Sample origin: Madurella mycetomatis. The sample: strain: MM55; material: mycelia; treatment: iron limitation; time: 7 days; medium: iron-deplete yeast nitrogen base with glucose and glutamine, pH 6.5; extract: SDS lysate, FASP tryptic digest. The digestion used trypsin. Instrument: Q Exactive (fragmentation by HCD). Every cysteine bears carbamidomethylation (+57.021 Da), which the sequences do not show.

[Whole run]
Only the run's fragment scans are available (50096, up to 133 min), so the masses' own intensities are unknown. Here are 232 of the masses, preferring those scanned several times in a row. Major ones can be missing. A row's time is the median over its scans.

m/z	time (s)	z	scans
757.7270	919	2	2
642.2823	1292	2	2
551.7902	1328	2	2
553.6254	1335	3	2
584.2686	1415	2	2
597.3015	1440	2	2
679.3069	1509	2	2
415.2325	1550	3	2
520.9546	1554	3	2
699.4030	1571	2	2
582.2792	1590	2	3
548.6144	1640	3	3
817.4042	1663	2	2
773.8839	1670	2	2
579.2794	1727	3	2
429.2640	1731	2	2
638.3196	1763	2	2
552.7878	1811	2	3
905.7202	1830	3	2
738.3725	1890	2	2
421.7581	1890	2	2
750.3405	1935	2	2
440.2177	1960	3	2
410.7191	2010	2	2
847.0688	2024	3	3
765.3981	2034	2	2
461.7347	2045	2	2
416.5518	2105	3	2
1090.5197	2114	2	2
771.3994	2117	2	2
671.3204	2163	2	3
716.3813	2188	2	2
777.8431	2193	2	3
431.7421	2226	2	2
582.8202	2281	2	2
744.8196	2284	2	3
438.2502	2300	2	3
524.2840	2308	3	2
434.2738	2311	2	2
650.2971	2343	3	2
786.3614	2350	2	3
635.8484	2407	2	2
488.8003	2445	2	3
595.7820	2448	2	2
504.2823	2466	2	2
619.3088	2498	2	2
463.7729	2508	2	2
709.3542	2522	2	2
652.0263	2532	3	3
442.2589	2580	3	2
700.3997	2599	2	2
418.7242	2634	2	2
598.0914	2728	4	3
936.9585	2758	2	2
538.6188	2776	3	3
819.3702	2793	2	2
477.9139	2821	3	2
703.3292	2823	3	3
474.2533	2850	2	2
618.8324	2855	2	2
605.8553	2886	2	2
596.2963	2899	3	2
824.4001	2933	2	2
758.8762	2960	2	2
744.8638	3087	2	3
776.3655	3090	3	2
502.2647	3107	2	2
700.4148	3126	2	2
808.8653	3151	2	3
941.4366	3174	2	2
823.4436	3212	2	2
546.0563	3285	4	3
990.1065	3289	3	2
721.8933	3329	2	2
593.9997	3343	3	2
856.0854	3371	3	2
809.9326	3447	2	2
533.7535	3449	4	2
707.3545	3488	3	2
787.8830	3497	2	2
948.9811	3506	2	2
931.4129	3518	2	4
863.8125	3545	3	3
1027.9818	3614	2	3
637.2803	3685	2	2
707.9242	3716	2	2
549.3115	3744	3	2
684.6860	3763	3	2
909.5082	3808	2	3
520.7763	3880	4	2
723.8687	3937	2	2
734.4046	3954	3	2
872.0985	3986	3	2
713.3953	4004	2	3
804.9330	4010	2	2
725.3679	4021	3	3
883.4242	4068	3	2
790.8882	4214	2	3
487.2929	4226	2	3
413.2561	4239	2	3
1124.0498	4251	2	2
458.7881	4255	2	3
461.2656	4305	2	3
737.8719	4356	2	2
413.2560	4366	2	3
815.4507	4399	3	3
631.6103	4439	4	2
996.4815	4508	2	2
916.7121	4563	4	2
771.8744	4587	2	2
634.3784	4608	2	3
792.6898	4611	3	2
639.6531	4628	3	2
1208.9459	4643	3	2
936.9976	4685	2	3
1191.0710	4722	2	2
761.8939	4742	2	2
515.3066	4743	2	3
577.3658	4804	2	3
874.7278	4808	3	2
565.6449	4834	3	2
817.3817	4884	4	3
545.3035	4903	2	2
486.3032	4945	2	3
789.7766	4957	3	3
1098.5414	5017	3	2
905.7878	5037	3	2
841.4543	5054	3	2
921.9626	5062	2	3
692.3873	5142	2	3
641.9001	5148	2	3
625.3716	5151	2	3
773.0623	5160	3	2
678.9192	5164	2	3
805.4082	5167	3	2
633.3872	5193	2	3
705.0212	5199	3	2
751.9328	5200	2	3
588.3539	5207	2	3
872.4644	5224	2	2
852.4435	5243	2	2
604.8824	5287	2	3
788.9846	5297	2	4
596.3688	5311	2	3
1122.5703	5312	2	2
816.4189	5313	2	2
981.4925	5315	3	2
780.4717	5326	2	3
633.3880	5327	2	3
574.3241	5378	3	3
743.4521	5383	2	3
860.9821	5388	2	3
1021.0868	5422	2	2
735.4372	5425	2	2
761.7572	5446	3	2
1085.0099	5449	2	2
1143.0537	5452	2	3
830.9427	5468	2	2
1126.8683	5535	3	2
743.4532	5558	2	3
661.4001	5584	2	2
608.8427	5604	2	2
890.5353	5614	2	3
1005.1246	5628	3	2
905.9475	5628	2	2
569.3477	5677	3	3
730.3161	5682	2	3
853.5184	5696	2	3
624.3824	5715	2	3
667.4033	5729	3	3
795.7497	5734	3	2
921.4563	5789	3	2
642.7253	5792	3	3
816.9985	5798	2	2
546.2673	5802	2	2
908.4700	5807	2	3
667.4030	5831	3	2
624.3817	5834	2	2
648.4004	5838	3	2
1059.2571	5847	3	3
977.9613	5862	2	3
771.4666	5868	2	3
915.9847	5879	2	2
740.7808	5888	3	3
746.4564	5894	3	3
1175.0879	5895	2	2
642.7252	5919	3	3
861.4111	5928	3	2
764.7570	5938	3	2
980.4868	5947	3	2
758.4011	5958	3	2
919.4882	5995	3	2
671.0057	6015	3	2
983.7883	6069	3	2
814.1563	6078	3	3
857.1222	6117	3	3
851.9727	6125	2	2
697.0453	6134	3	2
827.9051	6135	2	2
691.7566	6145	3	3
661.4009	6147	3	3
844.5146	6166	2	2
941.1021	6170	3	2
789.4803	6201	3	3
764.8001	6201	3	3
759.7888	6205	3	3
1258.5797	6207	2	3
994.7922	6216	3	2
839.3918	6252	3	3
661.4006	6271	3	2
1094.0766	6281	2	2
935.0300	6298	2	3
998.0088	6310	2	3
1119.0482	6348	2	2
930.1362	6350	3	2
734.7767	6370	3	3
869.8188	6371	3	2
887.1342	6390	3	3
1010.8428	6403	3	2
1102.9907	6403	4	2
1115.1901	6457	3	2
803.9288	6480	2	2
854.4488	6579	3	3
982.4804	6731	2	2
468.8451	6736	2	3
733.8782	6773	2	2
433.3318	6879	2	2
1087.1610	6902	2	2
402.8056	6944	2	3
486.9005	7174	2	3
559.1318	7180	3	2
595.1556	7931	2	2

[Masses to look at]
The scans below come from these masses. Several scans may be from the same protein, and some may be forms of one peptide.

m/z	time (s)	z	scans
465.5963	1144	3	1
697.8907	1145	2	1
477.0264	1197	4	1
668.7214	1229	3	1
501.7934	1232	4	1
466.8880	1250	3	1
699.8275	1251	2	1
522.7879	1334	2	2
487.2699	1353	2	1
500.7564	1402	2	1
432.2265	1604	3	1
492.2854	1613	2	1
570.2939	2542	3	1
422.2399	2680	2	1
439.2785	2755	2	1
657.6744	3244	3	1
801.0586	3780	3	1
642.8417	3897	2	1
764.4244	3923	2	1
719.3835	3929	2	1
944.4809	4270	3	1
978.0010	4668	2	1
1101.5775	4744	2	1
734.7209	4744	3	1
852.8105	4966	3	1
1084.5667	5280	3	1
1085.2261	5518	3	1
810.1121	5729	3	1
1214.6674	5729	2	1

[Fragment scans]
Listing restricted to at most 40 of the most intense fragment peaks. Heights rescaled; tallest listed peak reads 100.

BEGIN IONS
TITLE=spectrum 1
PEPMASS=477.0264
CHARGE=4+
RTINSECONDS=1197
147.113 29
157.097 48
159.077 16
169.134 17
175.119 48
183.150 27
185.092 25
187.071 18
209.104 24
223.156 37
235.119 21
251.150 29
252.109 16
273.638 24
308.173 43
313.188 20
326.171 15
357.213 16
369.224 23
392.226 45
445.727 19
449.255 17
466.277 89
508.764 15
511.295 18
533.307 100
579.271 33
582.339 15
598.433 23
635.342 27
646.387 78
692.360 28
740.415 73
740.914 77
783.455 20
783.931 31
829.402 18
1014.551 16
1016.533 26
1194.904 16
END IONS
Best candidate: IKPSPLPRPTTHNPPPR [strong]
From: ATP citrate synthase (MMYC01_202378, A0A175W915)
Labelled peaks:
| m/z | ion |
|---|---|
| 175.119 | y1+ |
| 369.224 | y3+ |
| 466.277 | y4+ |
| 1016.533 | y9+ |
| 508.764 | y9++ |
| 635.342 | y11++ |
| 740.415 | y13++ |
| 783.931 | y14++ |
| 449.255 | y4-NH3+ |
| 313.188 | internal KPS |
| 740.914 | y13++ isotope |

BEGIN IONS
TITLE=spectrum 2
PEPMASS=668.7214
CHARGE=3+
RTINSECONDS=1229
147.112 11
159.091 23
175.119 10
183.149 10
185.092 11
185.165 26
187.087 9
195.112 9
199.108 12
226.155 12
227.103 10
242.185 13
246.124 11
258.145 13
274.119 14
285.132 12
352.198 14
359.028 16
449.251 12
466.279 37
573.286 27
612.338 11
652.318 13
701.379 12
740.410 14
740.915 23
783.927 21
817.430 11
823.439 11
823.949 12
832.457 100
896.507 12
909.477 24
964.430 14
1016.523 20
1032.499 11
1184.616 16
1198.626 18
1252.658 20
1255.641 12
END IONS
Compared with scan 1, this peptide measures about 99.07 Da heavier. Shared peaks include scan 1's y1+, y4+, y9+, y13++ and y14++.
Best candidate: VIKPSPLPRPTTHNPPPR [strong]
From: ATP citrate synthase (MMYC01_202378, A0A175W915)
Labelled peaks:
| m/z | ion |
|---|---|
| 175.119 | y1+ |
| 466.279 | y4+ |
| 1016.523 | y9+ |
| 740.410 | y13++ |
| 783.927 | y14++ |
| 832.457 | y15++ |
| 896.507 | y16++ |
| 352.198 | y3-NH3+ |
| 449.251 | y4-NH3+ |
| 1252.658 | y11-NH3+ |
| 823.439 | y15-H2O++ |
| 823.949 | y15-NH3++ |
| 185.165 | a2+ |
| 185.092 | internal PS |
| 195.112 | internal PP |
| 199.108 | internal PT |
| 226.155 | internal KP |
| 242.185 | internal IK |
| 740.915 | y13++ isotope |

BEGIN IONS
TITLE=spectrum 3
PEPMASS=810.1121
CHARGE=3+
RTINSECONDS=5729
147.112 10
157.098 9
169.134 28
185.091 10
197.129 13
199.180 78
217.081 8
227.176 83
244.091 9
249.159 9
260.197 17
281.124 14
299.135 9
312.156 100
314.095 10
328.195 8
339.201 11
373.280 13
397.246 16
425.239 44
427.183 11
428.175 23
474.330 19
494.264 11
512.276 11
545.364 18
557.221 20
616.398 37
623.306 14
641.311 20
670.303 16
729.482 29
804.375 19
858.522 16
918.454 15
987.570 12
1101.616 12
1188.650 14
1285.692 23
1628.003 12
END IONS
Best candidate: LLIPVDLSEYPSNEEIAATLLK [very strong]
From: ATP citrate synthase (MMYC01_202378, A0A175W915)
Labelled peaks:
| m/z | ion |
|---|---|
| 147.112 | y1+ |
| 260.197 | y2+ |
| 373.280 | y3+ |
| 474.330 | y4+ |
| 545.364 | y5+ |
| 616.398 | y6+ |
| 729.482 | y7+ |
| 858.522 | y8+ |
| 987.570 | y9+ |
| 1101.616 | y10+ |
| 1188.650 | y11+ |
| 1285.692 | y12+ |
| 227.176 | b2+ |
| 199.180 | a2+ |
| 157.098 | internal PS-CO |
| 169.134 | internal PV-CO |
| 185.091 | internal PS |
| 197.129 | internal PV |
| 217.081 | internal SE |
| 244.091 | internal NE |
| 281.124 | internal PSN-H2O |
| 299.135 | internal PSN |
| 312.156 | internal PVD |
| 425.239 | internal IPVD |
| 428.175 | internal PSNE |
| 557.221 | internal PSNEE |
| 641.311 | internal PVDLSE |
| 670.303 | internal PSNEEI |

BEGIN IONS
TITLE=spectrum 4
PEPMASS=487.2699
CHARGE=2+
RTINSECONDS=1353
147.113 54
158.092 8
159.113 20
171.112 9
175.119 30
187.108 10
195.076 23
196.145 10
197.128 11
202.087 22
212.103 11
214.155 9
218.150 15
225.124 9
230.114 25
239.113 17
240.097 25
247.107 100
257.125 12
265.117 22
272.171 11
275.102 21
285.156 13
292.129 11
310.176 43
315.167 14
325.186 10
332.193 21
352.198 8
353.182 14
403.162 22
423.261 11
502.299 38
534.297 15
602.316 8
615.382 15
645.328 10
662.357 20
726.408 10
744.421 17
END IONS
Best candidate: TQELGLNAK [very strong]
From: ATP citrate synthase (MMYC01_202378, A0A175W915)
Labelled peaks:
| m/z | ion |
|---|---|
| 147.113 | y1+ |
| 218.150 | y2+ |
| 332.193 | y3+ |
| 502.299 | y5+ |
| 615.382 | y6+ |
| 744.421 | y7+ |
| 230.114 | b2+ |
| 315.167 | y3-NH3+ |
| 726.408 | y7-H2O+ |
| 212.103 | b2-H2O+ |
| 285.156 | internal GLN |

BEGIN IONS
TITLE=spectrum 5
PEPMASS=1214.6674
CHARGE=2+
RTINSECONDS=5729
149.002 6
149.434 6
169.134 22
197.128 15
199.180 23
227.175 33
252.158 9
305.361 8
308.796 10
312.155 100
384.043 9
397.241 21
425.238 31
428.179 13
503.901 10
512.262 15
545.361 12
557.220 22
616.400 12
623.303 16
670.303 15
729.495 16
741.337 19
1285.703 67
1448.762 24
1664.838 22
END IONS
Same neutral mass as scan 3, at another charge and at about the same time. Shared peaks include scan 3's b2+, y5+, y6+, y7+ and y12+.
Best candidate: LLIPVDLSEYPSNEEIAATLLK [strong]
From: ATP citrate synthase (MMYC01_202378, A0A175W915)
Labelled peaks:
| m/z | ion |
|---|---|
| 545.361 | y5+ |
| 616.400 | y6+ |
| 729.495 | y7+ |
| 1285.703 | y12+ |
| 1448.762 | y13+ |
| 1664.838 | y15+ |
| 227.175 | b2+ |
| 199.180 | a2+ |
| 312.155 | internal PVD |
| 425.238 | internal IPVD |
| 428.179 | internal PSNE |
| 557.220 | internal PSNEE |
| 670.303 | internal PSNEEI |

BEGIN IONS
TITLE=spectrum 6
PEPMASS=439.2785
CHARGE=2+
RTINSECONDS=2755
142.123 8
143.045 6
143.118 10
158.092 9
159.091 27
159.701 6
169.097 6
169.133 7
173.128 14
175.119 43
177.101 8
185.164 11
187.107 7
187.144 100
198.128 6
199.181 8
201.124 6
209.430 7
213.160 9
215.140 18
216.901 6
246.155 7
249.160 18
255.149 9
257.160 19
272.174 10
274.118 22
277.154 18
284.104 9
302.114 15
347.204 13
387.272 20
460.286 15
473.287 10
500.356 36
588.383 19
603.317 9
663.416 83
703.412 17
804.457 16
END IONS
Best candidate: TLYLIVR [strong]
From: Large ribosomal subunit protein mL46 (MMYC01_200263, A0A175WH70)
Labelled peaks:
| m/z | ion |
|---|---|
| 175.119 | y1+ |
| 387.272 | y3+ |
| 500.356 | y4+ |
| 663.416 | y5+ |
| 215.140 | b2+ |
| 158.092 | y1-NH3+ |
| 257.160 | y2-NH3+ |
| 187.144 | a2+ |
| 185.164 | internal IV-CO |
| 213.160 | internal IV |
| 249.160 | internal LY-CO |
| 277.154 | internal LY |
Probable second peptide in the scan: VDWLTDKLTAR/3 at m/z 439.91, with y2+ 246.155, y3+ 347.204, y4+ 460.286, y5+ 588.383, y6+ 703.412, y7+ 804.457

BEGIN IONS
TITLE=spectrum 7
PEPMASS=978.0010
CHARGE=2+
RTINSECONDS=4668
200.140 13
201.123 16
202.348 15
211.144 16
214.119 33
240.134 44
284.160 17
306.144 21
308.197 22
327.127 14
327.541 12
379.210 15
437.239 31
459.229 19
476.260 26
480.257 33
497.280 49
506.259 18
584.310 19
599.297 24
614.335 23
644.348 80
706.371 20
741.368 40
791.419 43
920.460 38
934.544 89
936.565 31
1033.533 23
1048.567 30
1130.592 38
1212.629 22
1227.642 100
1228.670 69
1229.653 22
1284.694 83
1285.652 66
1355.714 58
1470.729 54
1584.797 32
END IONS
Best candidate: GTVNIDAGPPIEFPAPFGR [very strong]
From: ATP citrate synthase (MMYC01_202378, A0A175W915)
Labelled peaks:
| m/z | ion |
|---|---|
| 379.210 | y3+ |
| 476.260 | y4+ |
| 644.348 | y6+ |
| 791.419 | y7+ |
| 920.460 | y8+ |
| 1033.533 | y9+ |
| 1130.592 | y10+ |
| 1227.642 | y11+ |
| 614.335 | y11++ |
| 1284.694 | y12+ |
| 1355.714 | y13+ |
| 1470.729 | y14+ |
| 459.229 | y4-NH3+ |
| 240.134 | b3-H2O+ |
| 201.123 | internal TV |
| 211.144 | internal PI |
| 214.119 | internal VN |
| 308.197 | internal PPI |
| 437.239 | internal PPIE |
| 584.310 | internal PPIEF |

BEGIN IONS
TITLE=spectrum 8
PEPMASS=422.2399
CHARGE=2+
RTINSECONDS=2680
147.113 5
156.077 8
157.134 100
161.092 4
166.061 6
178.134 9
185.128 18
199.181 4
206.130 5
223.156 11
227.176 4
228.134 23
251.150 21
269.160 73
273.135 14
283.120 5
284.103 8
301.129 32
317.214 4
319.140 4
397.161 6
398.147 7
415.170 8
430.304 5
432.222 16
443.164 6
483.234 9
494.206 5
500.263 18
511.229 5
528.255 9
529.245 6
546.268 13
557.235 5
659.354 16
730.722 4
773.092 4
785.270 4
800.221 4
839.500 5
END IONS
Best candidate: AILNYHL [very strong]
From: ATP citrate synthase (MMYC01_202378, A0A175W915)
Labelled peaks:
| m/z | ion |
|---|---|
| 269.160 | y2+ |
| 432.222 | y3+ |
| 546.268 | y4+ |
| 659.354 | y5+ |
| 185.128 | b2+ |
| 251.150 | y2-H2O+ |
| 528.255 | y4-H2O+ |
| 529.245 | y4-NH3+ |
| 157.134 | a2+ |
| 199.181 | internal IL-CO |
| 227.176 | internal IL |
| 228.134 | internal LN |
| 273.135 | internal YH-CO |
| 301.129 | internal YH |
| 415.170 | internal NYH |

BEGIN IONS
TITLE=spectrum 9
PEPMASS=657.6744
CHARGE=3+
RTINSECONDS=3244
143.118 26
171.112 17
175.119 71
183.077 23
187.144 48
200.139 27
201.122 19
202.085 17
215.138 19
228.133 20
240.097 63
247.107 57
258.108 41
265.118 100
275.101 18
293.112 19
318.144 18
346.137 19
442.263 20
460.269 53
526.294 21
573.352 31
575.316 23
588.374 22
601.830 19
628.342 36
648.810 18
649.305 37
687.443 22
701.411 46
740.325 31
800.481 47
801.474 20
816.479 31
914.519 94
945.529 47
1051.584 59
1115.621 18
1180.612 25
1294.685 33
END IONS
Best candidate: EYAVTLNEHNVQIWVR [very strong]
From: ATP citrate synthase (MMYC01_202378, A0A175W915)
Labelled peaks:
| m/z | ion |
|---|---|
| 175.119 | y1+ |
| 460.269 | y3+ |
| 573.352 | y4+ |
| 701.411 | y5+ |
| 800.481 | y6+ |
| 914.519 | y7+ |
| 1051.584 | y8+ |
| 526.294 | y8++ |
| 1180.612 | y9+ |
| 1294.685 | y10+ |
| 293.112 | b2+ |
| 275.101 | b2-H2O+ |
| 346.137 | b3-H2O+ |
| 265.118 | a2+ |
| 143.118 | internal AV-CO |
| 171.112 | internal AV |
| 187.144 | internal TL-CO |
| 200.139 | internal LN-CO |
| 201.122 | internal VT |
| 215.138 | internal TL |
| 228.133 | internal LN |

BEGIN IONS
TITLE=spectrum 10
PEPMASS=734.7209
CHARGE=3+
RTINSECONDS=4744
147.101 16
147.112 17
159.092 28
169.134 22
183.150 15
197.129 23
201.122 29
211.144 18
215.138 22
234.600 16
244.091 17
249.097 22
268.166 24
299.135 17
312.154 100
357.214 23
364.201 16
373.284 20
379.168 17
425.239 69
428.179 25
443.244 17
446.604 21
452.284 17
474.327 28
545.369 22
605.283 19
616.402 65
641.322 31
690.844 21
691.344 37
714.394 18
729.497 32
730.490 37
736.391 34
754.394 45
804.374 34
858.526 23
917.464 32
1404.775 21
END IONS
Relative to scan 3, the neutral mass is about 226.17 Da lighter. The peaks in common include scan 3's y1+, y3+, y4+, y5+, y6+, y7+ and y8+.
Best candidate: IPVDLSEYPSNEEIAATLLK [very strong]
From: ATP citrate synthase (MMYC01_202378, A0A175W915)
Labelled peaks:
| m/z | ion |
|---|---|
| 147.112 | y1+ |
| 373.284 | y3+ |
| 474.327 | y4+ |
| 545.369 | y5+ |
| 616.402 | y6+ |
| 729.497 | y7+ |
| 858.526 | y8+ |
| 211.144 | b2+ |
| 425.239 | b4+ |
| 754.394 | b7+ |
| 917.464 | b8+ |
| 736.391 | b7-H2O+ |
| 183.150 | a2+ |
| 299.135 | internal PSN |
| 312.154 | internal PVD |
| 357.214 | internal IAAT |
| 428.179 | internal PSNE |

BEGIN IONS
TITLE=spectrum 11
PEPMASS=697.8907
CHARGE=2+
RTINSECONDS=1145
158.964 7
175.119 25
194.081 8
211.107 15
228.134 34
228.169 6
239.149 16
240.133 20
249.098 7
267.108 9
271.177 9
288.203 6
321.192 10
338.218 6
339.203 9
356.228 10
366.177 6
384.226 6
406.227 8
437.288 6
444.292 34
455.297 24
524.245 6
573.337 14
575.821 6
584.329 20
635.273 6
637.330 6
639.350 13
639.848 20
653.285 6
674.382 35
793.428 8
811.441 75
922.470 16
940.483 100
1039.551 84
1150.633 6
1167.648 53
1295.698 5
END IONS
Best candidate: VQKVEHTEGVLR [very strong]
From: ATP citrate synthase (MMYC01_202378, A0A175W915)
Labelled peaks:
| m/z | ion |
|---|---|
| 175.119 | y1+ |
| 288.203 | y2+ |
| 444.292 | y4+ |
| 573.337 | y5+ |
| 674.382 | y6+ |
| 811.441 | y7+ |
| 406.227 | y7++ |
| 940.483 | y8+ |
| 1039.551 | y9+ |
| 1167.648 | y10+ |
| 1295.698 | y11+ |
| 228.134 | b2+ |
| 356.228 | b3+ |
| 455.297 | b4+ |
| 271.177 | y2-NH3+ |
| 793.428 | y7-H2O+ |
| 922.470 | y8-H2O+ |
| 639.350 | y11-H2O++ |
| 639.848 | y11-NH3++ |
| 211.107 | b2-NH3+ |
| 338.218 | b3-H2O+ |
| 339.203 | b3-NH3+ |
| 437.288 | b4-H2O+ |
| 228.169 | internal KV |
| 249.098 | internal EH-H2O |
| 267.108 | internal EH |
| 366.177 | internal VEH |

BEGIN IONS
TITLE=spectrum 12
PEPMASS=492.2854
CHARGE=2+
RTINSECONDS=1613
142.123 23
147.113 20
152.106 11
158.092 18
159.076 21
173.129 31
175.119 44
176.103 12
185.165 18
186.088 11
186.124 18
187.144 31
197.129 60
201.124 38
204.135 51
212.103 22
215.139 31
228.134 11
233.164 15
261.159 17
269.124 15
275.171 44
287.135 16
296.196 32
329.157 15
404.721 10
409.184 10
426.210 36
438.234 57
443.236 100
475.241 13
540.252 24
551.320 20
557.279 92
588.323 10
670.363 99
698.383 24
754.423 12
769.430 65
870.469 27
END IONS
Best candidate: LTVLNPNGR [very strong]
From: ATP citrate synthase (MMYC01_202378, A0A175W915)
Labelled peaks:
| m/z | ion |
|---|---|
| 175.119 | y1+ |
| 443.236 | y4+ |
| 557.279 | y5+ |
| 670.363 | y6+ |
| 769.430 | y7+ |
| 215.139 | b2+ |
| 158.092 | y1-NH3+ |
| 329.157 | y3-NH3+ |
| 426.210 | y4-NH3+ |
| 540.252 | y5-NH3+ |
| 197.129 | b2-H2O+ |
| 296.196 | b3-H2O+ |
| 187.144 | a2+ |
| 173.129 | internal TV-CO |
| 201.124 | internal TV |
| 212.103 | internal NP |
| 228.134 | internal LN |
| 269.124 | internal PNG |

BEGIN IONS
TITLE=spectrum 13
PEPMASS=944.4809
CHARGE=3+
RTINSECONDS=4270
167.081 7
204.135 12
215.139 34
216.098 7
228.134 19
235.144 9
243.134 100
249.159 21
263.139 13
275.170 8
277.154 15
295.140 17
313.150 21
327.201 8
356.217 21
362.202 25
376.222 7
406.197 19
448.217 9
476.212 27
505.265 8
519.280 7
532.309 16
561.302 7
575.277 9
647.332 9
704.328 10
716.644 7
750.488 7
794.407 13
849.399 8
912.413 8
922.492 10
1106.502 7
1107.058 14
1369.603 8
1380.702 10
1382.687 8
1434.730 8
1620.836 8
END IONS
Best candidate: ELIPSVSAGELDHYERVRATFEGQK [weak]
From: Peroxisomal ATPase PEX6 (MMYC01_200536, A0A175WG96), if the peptide is right
Labelled peaks:
| m/z | ion |
|---|---|
| 275.170 | y2+ |
| 1620.836 | y13+ |
| 243.134 | b2+ |
| 356.217 | b3+ |
| 215.139 | a2+ |
| 216.098 | internal SAG |

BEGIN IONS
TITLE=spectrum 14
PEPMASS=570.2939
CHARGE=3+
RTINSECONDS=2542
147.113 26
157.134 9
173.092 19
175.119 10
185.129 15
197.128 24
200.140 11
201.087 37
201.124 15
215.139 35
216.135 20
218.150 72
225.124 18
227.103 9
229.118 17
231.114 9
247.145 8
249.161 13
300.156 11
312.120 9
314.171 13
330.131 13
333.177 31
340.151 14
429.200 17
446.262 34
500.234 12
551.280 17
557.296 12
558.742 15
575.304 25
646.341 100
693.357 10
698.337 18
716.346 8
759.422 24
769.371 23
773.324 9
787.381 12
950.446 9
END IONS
Best candidate: ELSKEEAYIAELDAK [very strong]
From: ATP citrate synthase (MMYC01_202378, A0A175W915)
Labelled peaks:
| m/z | ion |
|---|---|
| 147.113 | y1+ |
| 218.150 | y2+ |
| 333.177 | y3+ |
| 446.262 | y4+ |
| 575.304 | y5+ |
| 646.341 | y6+ |
| 759.422 | y7+ |
| 716.346 | b6+ |
| 787.381 | b7+ |
| 950.446 | b8+ |
| 200.140 | y2-H2O+ |
| 201.124 | y2-NH3+ |
| 557.296 | y5-H2O+ |
| 225.124 | b2-H2O+ |
| 698.337 | b6-H2O+ |
| 769.371 | b7-H2O+ |
| 215.139 | a2+ |
| 157.134 | internal IA-CO |
| 173.092 | internal EA-CO |
| 185.129 | internal IA |
| 201.087 | internal EA |
| 216.135 | internal SK |
| 229.118 | internal LD |
| 300.156 | internal LDA |
| 312.120 | internal EEA-H2O |
| 314.171 | internal IAE |
| 330.131 | internal EEA |
| 429.200 | internal AELD |

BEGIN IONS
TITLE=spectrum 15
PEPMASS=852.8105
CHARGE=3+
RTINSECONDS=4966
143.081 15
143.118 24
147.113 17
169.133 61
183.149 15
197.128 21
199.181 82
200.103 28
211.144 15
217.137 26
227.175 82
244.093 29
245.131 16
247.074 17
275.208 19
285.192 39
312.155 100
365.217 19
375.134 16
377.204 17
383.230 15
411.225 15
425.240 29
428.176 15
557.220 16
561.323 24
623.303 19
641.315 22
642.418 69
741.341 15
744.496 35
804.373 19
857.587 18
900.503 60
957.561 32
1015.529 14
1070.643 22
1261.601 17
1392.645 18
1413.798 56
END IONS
Relative to scan 5, this peptide measures about 128.09 Da heavier. Shared peaks include scan 5's b2+. Shifted by that mass: that scan's y6+ to 744.496 (y7+ here), y7+ to 857.587 (y8+ here), y12+ to 1413.798 (y13+ here).
Best candidate: LLIPVDLSEYPSNEEIAATLLKK [strong]
From: ATP citrate synthase (MMYC01_202378, A0A175W915)
Labelled peaks:
| m/z | ion |
|---|---|
| 147.113 | y1+ |
| 275.208 | y2+ |
| 744.496 | y7+ |
| 857.587 | y8+ |
| 1413.798 | y13+ |
| 227.175 | b2+ |
| 199.181 | a2+ |
| 312.155 | internal PVD |
| 425.240 | internal IPVD |
| 428.176 | internal PSNE |
| 557.220 | internal PSNEE |
| 641.315 | internal PVDLSE |

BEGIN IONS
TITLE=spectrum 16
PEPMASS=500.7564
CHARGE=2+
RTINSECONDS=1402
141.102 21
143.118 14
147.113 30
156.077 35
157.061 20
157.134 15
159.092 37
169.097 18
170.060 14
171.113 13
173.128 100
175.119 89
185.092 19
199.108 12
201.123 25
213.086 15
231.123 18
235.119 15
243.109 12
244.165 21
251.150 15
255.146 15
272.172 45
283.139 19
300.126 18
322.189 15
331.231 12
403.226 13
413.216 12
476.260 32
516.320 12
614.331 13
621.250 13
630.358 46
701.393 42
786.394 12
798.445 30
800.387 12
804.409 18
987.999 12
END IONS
Best candidate: SDPANIVER [very strong]
From: Large ribosomal subunit protein mL46 (MMYC01_200263, A0A175WH70)
Labelled peaks:
| m/z | ion |
|---|---|
| 175.119 | y1+ |
| 403.226 | y3+ |
| 516.320 | y4+ |
| 630.358 | y5+ |
| 701.393 | y6+ |
| 798.445 | y7+ |
| 283.139 | internal PAN |

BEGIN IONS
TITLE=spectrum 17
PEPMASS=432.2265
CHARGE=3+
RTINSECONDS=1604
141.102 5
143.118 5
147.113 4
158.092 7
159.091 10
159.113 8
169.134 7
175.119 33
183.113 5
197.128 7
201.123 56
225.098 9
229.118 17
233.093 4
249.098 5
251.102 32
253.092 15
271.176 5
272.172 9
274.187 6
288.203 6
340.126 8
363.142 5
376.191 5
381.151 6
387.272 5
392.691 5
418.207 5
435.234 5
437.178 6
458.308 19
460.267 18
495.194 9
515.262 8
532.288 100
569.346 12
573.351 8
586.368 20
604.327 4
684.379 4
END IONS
Against scan 9, this peptide measures about 676.34 Da lighter. The peaks in common include that scan's y1+, y3+ and y4+.
Best candidate: NEHNVQIWVR [very strong]
From: ATP citrate synthase (MMYC01_202378, A0A175W915)
Labelled peaks:
| m/z | ion |
|---|---|
| 175.119 | y1+ |
| 274.187 | y2+ |
| 460.267 | y3+ |
| 573.351 | y4+ |
| 381.151 | b3+ |
| 495.194 | b4+ |
| 418.207 | b7++ |
| 158.092 | y1-NH3+ |
| 684.379 | y5-NH3+ |
| 363.142 | b3-H2O+ |
| 159.091 | W immonium |

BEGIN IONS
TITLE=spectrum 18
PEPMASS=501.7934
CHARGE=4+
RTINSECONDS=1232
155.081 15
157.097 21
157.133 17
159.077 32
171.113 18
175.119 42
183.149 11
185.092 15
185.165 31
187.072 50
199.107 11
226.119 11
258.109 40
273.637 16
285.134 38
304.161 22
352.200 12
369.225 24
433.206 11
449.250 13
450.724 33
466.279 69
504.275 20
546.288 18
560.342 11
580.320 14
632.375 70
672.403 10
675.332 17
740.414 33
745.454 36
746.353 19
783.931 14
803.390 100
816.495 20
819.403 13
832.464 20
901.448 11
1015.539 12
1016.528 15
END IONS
The same neutral mass as scan 2, in a different charge state and at about the same time. Shared peaks include scan 2's y1+, y4+, y9+, y13++, y14++ and y15++.
Best candidate: VIKPSPLPRPTTHNPPPR [strong]
From: ATP citrate synthase (MMYC01_202378, A0A175W915)
Labelled peaks:
| m/z | ion |
|---|---|
| 175.119 | y1+ |
| 369.225 | y3+ |
| 466.279 | y4+ |
| 580.320 | y5+ |
| 1016.528 | y9+ |
| 740.414 | y13++ |
| 783.931 | y14++ |
| 832.464 | y15++ |
| 352.200 | y3-NH3+ |
| 449.250 | y4-NH3+ |
| 185.165 | a2+ |

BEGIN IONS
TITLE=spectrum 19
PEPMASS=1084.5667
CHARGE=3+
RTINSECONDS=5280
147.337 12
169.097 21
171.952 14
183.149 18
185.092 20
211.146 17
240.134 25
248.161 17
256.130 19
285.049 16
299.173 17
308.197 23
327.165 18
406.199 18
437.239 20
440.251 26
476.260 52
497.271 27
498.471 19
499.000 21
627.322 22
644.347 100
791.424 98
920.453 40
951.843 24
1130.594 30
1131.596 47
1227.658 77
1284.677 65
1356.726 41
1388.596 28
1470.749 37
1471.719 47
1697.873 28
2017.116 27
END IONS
Best candidate: SPAALGITAPTTTNGTVNIDAGPPIEFPAPFGR at M+1 [strong]
From: ATP citrate synthase (MMYC01_202378, A0A175W915)
Labelled peaks:
| m/z | ion |
|---|---|
| 476.260 | y4+ |
| 644.347 | y6+ |
| 791.424 | y7+ |
| 920.453 | y8+ |
| 1130.594 | y10+ |
| 1227.658 | y11+ |
| 1284.677 | y12+ |
| 1470.749 | y14+ |
| 1697.873 | y16+ |
| 185.092 | b2+ |
| 256.130 | b3+ |
| 327.165 | b4+ |
| 440.251 | b5+ |
| 497.271 | b6+ |
| 627.322 | y6-NH3+ |
| 299.173 | a4+ |
| 169.097 | internal PA |
| 183.149 | internal PI-CO |
| 211.146 | internal PI |
| 240.134 | internal PAA |
| 308.197 | internal PPI |
| 437.239 | internal PPIE |
| 1131.596 | y10+ isotope |

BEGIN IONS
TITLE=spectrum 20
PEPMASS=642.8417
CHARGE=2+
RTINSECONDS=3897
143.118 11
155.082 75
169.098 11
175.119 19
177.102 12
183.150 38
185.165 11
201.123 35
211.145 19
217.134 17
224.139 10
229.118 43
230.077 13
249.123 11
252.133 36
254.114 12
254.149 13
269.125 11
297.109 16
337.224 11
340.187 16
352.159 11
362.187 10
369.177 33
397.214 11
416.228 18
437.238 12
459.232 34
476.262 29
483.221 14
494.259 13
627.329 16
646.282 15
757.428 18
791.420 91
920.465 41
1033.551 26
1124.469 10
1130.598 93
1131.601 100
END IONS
Compared with scan 7, this peptide measures about 670.32 Da lighter. The peaks in common include scan 7's y4+, y7+, y8+, y9+ and y10+.
Best candidate: GPPIEFPAPFGR [very strong]
From: ATP citrate synthase (MMYC01_202378, A0A175W915)
Labelled peaks:
| m/z | ion |
|---|---|
| 175.119 | y1+ |
| 476.262 | y4+ |
| 791.420 | y7+ |
| 920.465 | y8+ |
| 1033.551 | y9+ |
| 1130.598 | y10+ |
| 155.082 | b2+ |
| 252.133 | b3+ |
| 494.259 | b5+ |
| 362.187 | y3-NH3+ |
| 459.232 | y4-NH3+ |
| 627.329 | y6-NH3+ |
| 224.139 | a3+ |
| 169.098 | internal PA |
| 183.150 | internal PI-CO |
| 211.145 | internal PI |
| 340.187 | internal PIE |
| 437.238 | internal PPIE |
| 1131.601 | y10+ isotope |

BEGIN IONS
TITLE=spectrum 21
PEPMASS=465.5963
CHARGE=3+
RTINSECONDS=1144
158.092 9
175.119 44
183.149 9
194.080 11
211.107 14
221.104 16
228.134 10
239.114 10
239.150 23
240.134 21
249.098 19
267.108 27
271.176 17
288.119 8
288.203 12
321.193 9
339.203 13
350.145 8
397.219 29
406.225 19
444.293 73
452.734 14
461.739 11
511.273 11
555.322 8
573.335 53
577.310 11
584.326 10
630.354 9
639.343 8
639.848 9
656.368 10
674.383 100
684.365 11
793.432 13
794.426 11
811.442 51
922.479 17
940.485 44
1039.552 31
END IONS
Same neutral mass as scan 11, in a different charge state and at about the same time. The peaks in common include that scan's y2+, y4+, y5+, y6+, y7+, y7++, y8+ and y9+.
Best candidate: VQKVEHTEGVLR [very strong]
From: ATP citrate synthase (MMYC01_202378, A0A175W915)
Labelled peaks:
| m/z | ion |
|---|---|
| 175.119 | y1+ |
| 288.203 | y2+ |
| 444.293 | y4+ |
| 573.335 | y5+ |
| 674.383 | y6+ |
| 811.442 | y7+ |
| 406.225 | y7++ |
| 940.485 | y8+ |
| 1039.552 | y9+ |
| 584.326 | y10++ |
| 228.134 | b2+ |
| 158.092 | y1-NH3+ |
| 271.176 | y2-NH3+ |
| 555.322 | y5-H2O+ |
| 656.368 | y6-H2O+ |
| 793.432 | y7-H2O+ |
| 397.219 | y7-H2O++ |
| 922.479 | y8-H2O+ |
| 461.739 | y8-H2O++ |
| 511.273 | y9-H2O++ |
| 639.848 | y11-NH3++ |
| 211.107 | b2-NH3+ |
| 339.203 | b3-NH3+ |
| 221.104 | internal HT-H2O |
| 239.114 | internal HT |
| 249.098 | internal EH-H2O |
| 267.108 | internal EH |
| 288.119 | internal TEG |

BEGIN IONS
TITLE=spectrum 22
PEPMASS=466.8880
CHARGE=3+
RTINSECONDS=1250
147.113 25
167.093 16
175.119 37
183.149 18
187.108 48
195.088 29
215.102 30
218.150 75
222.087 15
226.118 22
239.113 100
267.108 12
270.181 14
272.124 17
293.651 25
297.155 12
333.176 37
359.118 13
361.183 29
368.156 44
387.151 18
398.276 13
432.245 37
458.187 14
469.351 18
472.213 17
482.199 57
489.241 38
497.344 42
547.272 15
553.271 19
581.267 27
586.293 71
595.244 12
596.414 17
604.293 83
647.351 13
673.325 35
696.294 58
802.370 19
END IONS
Best candidate: THEGGVDVGDVDAK [very strong]
From: ATP citrate synthase (MMYC01_202378, A0A175W915)
Labelled peaks:
| m/z | ion |
|---|---|
| 147.113 | y1+ |
| 218.150 | y2+ |
| 333.176 | y3+ |
| 167.093 | y3++ |
| 432.245 | y4+ |
| 547.272 | y5+ |
| 604.293 | y6+ |
| 239.113 | b2+ |
| 368.156 | b3+ |
| 482.199 | b5+ |
| 581.267 | b6+ |
| 696.294 | b7+ |
| 553.271 | a6+ |
| 187.108 | internal VD-CO |
| 215.102 | internal VD |
| 267.108 | internal HE |
| 272.124 | internal GVD |
| 387.151 | internal DVGD |

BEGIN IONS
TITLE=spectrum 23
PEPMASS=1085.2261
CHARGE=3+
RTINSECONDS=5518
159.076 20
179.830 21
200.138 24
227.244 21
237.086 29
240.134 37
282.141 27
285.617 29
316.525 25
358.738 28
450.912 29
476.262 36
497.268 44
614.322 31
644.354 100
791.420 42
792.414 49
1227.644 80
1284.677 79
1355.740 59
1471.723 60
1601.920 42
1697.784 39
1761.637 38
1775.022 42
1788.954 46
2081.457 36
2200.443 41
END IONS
Best candidate: SPAALGITAPTTTN[Deamidated]GTVNIDAGPPIEFPAPFGR at M+2 [weak]; else SPAALGITAPTTTNGTVN[Deamidated]IDAGPPIEFPAPFGR at M+2 [very weak]
From: ATP citrate synthase (MMYC01_202378, A0A175W915), if the peptide is right
Labelled peaks, taking the likeliest candidate:
| m/z | ion |
|---|---|
| 476.262 | y4+ |
| 644.354 | y6+ |
| 791.420 | y7+ |
| 1227.644 | y11+ |
| 614.322 | y11++ |
| 1284.677 | y12+ |
| 792.414 | y15++ |
| 497.268 | b6+ |
| 240.134 | internal PAA |

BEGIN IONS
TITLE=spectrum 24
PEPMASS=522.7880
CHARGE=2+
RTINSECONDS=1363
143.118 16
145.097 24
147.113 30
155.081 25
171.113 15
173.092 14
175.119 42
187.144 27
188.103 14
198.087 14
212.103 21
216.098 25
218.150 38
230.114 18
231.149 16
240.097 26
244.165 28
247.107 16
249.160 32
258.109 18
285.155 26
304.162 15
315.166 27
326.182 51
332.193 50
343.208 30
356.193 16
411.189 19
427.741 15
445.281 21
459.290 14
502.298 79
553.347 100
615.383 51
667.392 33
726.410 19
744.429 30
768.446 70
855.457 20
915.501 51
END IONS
Against scan 4, this peptide measures about 71.04 Da heavier. The peaks in common include scan 4's y1+, y2+, y3+, y5+, y6+ and y7+.
Best candidate: ATQELGLNAK [very strong]
From: ATP citrate synthase (MMYC01_202378, A0A175W915)
Labelled peaks:
| m/z | ion |
|---|---|
| 147.113 | y1+ |
| 218.150 | y2+ |
| 332.193 | y3+ |
| 445.281 | y4+ |
| 502.298 | y5+ |
| 615.383 | y6+ |
| 744.429 | y7+ |
| 173.092 | b2+ |
| 315.166 | y3-NH3+ |
| 726.410 | y7-H2O+ |
| 855.457 | y8-NH3+ |
| 427.741 | y8-H2O++ |
| 155.081 | b2-H2O+ |
| 145.097 | a2+ |
| 285.155 | internal GLN |
| 356.193 | internal GLNA |

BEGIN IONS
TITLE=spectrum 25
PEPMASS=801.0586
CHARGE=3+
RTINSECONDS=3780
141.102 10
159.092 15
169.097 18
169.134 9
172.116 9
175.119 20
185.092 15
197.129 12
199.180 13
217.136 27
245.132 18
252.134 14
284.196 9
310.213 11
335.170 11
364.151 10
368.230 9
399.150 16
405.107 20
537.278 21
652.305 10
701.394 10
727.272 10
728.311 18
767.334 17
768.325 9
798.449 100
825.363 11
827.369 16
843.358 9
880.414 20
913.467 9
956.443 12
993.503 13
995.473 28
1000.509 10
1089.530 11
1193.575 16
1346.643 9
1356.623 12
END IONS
Relative to scan 16, the neutral mass is about 1400.66 Da heavier. The peaks in common include scan 16's y1+, y6+ and y7+.
Best candidate: QAWNDEVLVGSTTSDPANIVER [strong]
From: Large ribosomal subunit protein mL46 (MMYC01_200263, A0A175WH70)
Labelled peaks:
| m/z | ion |
|---|---|
| 175.119 | y1+ |
| 701.394 | y6+ |
| 798.449 | y7+ |
| 913.467 | y8+ |
| 1000.509 | y9+ |
| 1346.643 | y13+ |
| 843.358 | b7+ |
| 956.443 | b8+ |
| 727.272 | b6-NH3+ |
| 825.363 | b7-H2O+ |
| 159.092 | W immonium |

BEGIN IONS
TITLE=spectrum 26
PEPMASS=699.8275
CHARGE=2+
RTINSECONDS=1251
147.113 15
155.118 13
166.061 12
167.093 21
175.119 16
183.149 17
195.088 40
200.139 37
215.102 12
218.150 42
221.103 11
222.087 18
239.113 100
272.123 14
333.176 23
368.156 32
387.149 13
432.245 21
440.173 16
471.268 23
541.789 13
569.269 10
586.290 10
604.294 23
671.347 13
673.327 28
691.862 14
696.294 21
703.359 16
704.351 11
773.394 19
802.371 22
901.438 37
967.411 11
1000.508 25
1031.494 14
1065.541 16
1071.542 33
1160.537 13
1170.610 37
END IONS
The same neutral mass as scan 22, at another charge and at about the same time. The peaks in common include that scan's b2+, b3+, b7+, y1+, y2+, y3+, y4+ and y6+.
Best candidate: THEGGVDVGDVDAK [very strong]
From: ATP citrate synthase (MMYC01_202378, A0A175W915)
Labelled peaks:
| m/z | ion |
|---|---|
| 147.113 | y1+ |
| 218.150 | y2+ |
| 333.176 | y3+ |
| 432.245 | y4+ |
| 604.294 | y6+ |
| 703.359 | y7+ |
| 1031.494 | y11+ |
| 1160.537 | y12+ |
| 239.113 | b2+ |
| 368.156 | b3+ |
| 696.294 | b7+ |
| 967.411 | b10+ |
| 200.139 | y2-H2O+ |
| 221.103 | b2-H2O+ |
| 272.123 | internal GVD |
| 387.149 | internal DVGD |

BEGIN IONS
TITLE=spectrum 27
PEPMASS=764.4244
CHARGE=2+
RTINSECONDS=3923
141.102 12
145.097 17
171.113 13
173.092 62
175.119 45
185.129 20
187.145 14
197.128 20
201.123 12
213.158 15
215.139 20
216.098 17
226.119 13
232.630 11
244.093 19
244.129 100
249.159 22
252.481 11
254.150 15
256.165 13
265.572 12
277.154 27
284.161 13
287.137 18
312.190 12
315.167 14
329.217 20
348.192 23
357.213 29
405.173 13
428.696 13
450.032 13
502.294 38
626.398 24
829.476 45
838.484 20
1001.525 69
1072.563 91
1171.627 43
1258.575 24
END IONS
Best candidate: TAALVAGDLVDVVER [very strong]
From: Peroxisomal ATPase PEX6 (MMYC01_200536, A0A175WG96)
Labelled peaks:
| m/z | ion |
|---|---|
| 175.119 | y1+ |
| 502.294 | y4+ |
| 829.476 | y7+ |
| 1001.525 | y9+ |
| 1072.563 | y10+ |
| 1171.627 | y11+ |
| 173.092 | b2+ |
| 244.129 | b3+ |
| 357.213 | b4+ |
| 287.137 | y2-NH3+ |
| 226.119 | b3-H2O+ |
| 145.097 | a2+ |
| 329.217 | a4+ |
| 171.113 | internal VA |
| 185.129 | internal AL |
| 213.158 | internal LV |
| 244.093 | internal AGD |
| 256.165 | internal AAL |

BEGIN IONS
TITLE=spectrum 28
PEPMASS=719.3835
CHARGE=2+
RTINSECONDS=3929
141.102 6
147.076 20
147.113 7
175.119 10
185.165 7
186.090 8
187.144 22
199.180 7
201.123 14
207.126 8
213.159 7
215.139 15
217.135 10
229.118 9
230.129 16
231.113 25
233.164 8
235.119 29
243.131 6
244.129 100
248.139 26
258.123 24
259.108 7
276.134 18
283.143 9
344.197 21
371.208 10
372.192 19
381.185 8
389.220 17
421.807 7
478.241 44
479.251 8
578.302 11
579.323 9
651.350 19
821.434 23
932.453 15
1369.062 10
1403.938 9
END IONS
Best candidate: QFLVEPFVPHPQ [strong]
From: ATP citrate synthase (MMYC01_202378, A0A175W915)
Labelled peaks:
| m/z | ion |
|---|---|
| 147.076 | y1+ |
| 244.129 | y2+ |
| 381.185 | y3+ |
| 478.241 | y4+ |
| 821.434 | y7+ |
| 276.134 | b2+ |
| 389.220 | b3+ |
| 258.123 | b2-H2O+ |
| 259.108 | b2-NH3+ |
| 371.208 | b3-H2O+ |
| 372.192 | b3-NH3+ |
| 248.139 | a2+ |
| 185.165 | internal LV-CO |
| 201.123 | internal VE-CO |
| 207.126 | internal PH-CO |
| 213.159 | internal LV |
| 229.118 | internal VE |
| 235.119 | internal PH |
| 344.197 | internal PFV |

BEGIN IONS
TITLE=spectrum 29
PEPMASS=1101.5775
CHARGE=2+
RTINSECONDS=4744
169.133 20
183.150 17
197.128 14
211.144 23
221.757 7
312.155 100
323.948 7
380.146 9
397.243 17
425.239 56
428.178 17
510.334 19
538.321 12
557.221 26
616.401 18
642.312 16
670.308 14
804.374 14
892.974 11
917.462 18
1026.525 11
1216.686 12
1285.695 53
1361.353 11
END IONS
Same neutral mass as scan 10, at another charge and at about the same time. The peaks in common include that scan's b2+, b4+, b8+ and y6+.
Best candidate: IPVDLSEYPSNEEIAATLLK [strong]
From: ATP citrate synthase (MMYC01_202378, A0A175W915)
Labelled peaks:
| m/z | ion |
|---|---|
| 616.401 | y6+ |
| 1285.695 | y12+ |
| 211.144 | b2+ |
| 425.239 | b4+ |
| 538.321 | b5+ |
| 917.462 | b8+ |
| 183.150 | a2+ |
| 397.243 | a4+ |
| 312.155 | internal PVD |
| 380.146 | internal SEY |
| 428.178 | internal PSNE |
| 557.221 | internal PSNEE |
| 670.308 | internal PSNEEI |

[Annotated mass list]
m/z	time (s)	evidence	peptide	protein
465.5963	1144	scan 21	VQKVEHTEGVLR	ATP citrate synthase (A0A175W915)
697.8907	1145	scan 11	VQKVEHTEGVLR	ATP citrate synthase (A0A175W915)
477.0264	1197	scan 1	IKPSPLPRPTTHNPPPR	ATP citrate synthase (A0A175W915)
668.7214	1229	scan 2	VIKPSPLPRPTTHNPPPR	ATP citrate synthase (A0A175W915)
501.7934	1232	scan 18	VIKPSPLPRPTTHNPPPR	ATP citrate synthase (A0A175W915)
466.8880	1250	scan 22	THEGGVDVGDVDAK	ATP citrate synthase (A0A175W915)
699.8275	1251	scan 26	THEGGVDVGDVDAK	ATP citrate synthase (A0A175W915)
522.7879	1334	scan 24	ATQELGLNAK	ATP citrate synthase (A0A175W915)
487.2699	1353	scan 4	TQELGLNAK	ATP citrate synthase (A0A175W915)
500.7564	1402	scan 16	SDPANIVER	Large ribosomal subunit protein mL46 (A0A175WH70)
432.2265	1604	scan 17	NEHNVQIWVR	ATP citrate synthase (A0A175W915)
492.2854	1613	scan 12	LTVLNPNGR	ATP citrate synthase (A0A175W915)
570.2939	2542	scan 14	ELSKEEAYIAELDAK	ATP citrate synthase (A0A175W915)
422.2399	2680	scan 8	AILNYHL	ATP citrate synthase (A0A175W915)
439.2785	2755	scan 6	TLYLIVR	Large ribosomal subunit protein mL46 (A0A175WH70)
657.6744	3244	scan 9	EYAVTLNEHNVQIWVR	ATP citrate synthase (A0A175W915)
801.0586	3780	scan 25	QAWNDEVLVGSTTSDPANIVER	Large ribosomal subunit protein mL46 (A0A175WH70)
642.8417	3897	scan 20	GPPIEFPAPFGR	ATP citrate synthase (A0A175W915)
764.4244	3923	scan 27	TAALVAGDLVDVVER	Peroxisomal ATPase PEX6 (A0A175WG96)
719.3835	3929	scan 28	QFLVEPFVPHPQ	ATP citrate synthase (A0A175W915)
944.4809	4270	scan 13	ELIPSVSAGELDHYERVRATFEGQK (uncertain)	Peroxisomal ATPase PEX6 (A0A175WG96), if the peptide is right
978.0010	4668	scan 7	GTVNIDAGPPIEFPAPFGR	ATP citrate synthase (A0A175W915)
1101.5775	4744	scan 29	IPVDLSEYPSNEEIAATLLK	ATP citrate synthase (A0A175W915)
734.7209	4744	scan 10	IPVDLSEYPSNEEIAATLLK	ATP citrate synthase (A0A175W915)
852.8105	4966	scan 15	LLIPVDLSEYPSNEEIAATLLKK	ATP citrate synthase (A0A175W915)
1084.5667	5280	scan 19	SPAALGITAPTTTNGTVNIDAGPPIEFPAPFGR at M+1	ATP citrate synthase (A0A175W915)
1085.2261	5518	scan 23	SPAALGITAPTTTN[Deamidated]GTVNIDAGPPIEFPAPFGR at M+2 (only a guess)	ATP citrate synthase (A0A175W915), if the peptide is right
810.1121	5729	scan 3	LLIPVDLSEYPSNEEIAATLLK	ATP citrate synthase (A0A175W915)
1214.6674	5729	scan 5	LLIPVDLSEYPSNEEIAATLLK	ATP citrate synthase (A0A175W915)

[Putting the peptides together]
- Scans 1, 2, 3, 4, 5, 7, 8, 9, 10, 11, 12, 14, 15, 17, 18, 19, 20, 21, 22, 24, 26, 28 and 29: 18 peptides of ATP citrate synthase (MMYC01_202378, A0A175W915). These scans cover residues 13-19, 24-41, 102-125, 139-152, 156-178, 250-297, 304-312, 402-417 and 433-442 of its 473 residues. Scan 23 may belong here too.
- Scans 6, 16 and 25: 3 peptides of Large ribosomal subunit protein mL46 (MMYC01_200263, A0A175WH70). These scans cover residues 166-187 and 237-243 of its 368 residues.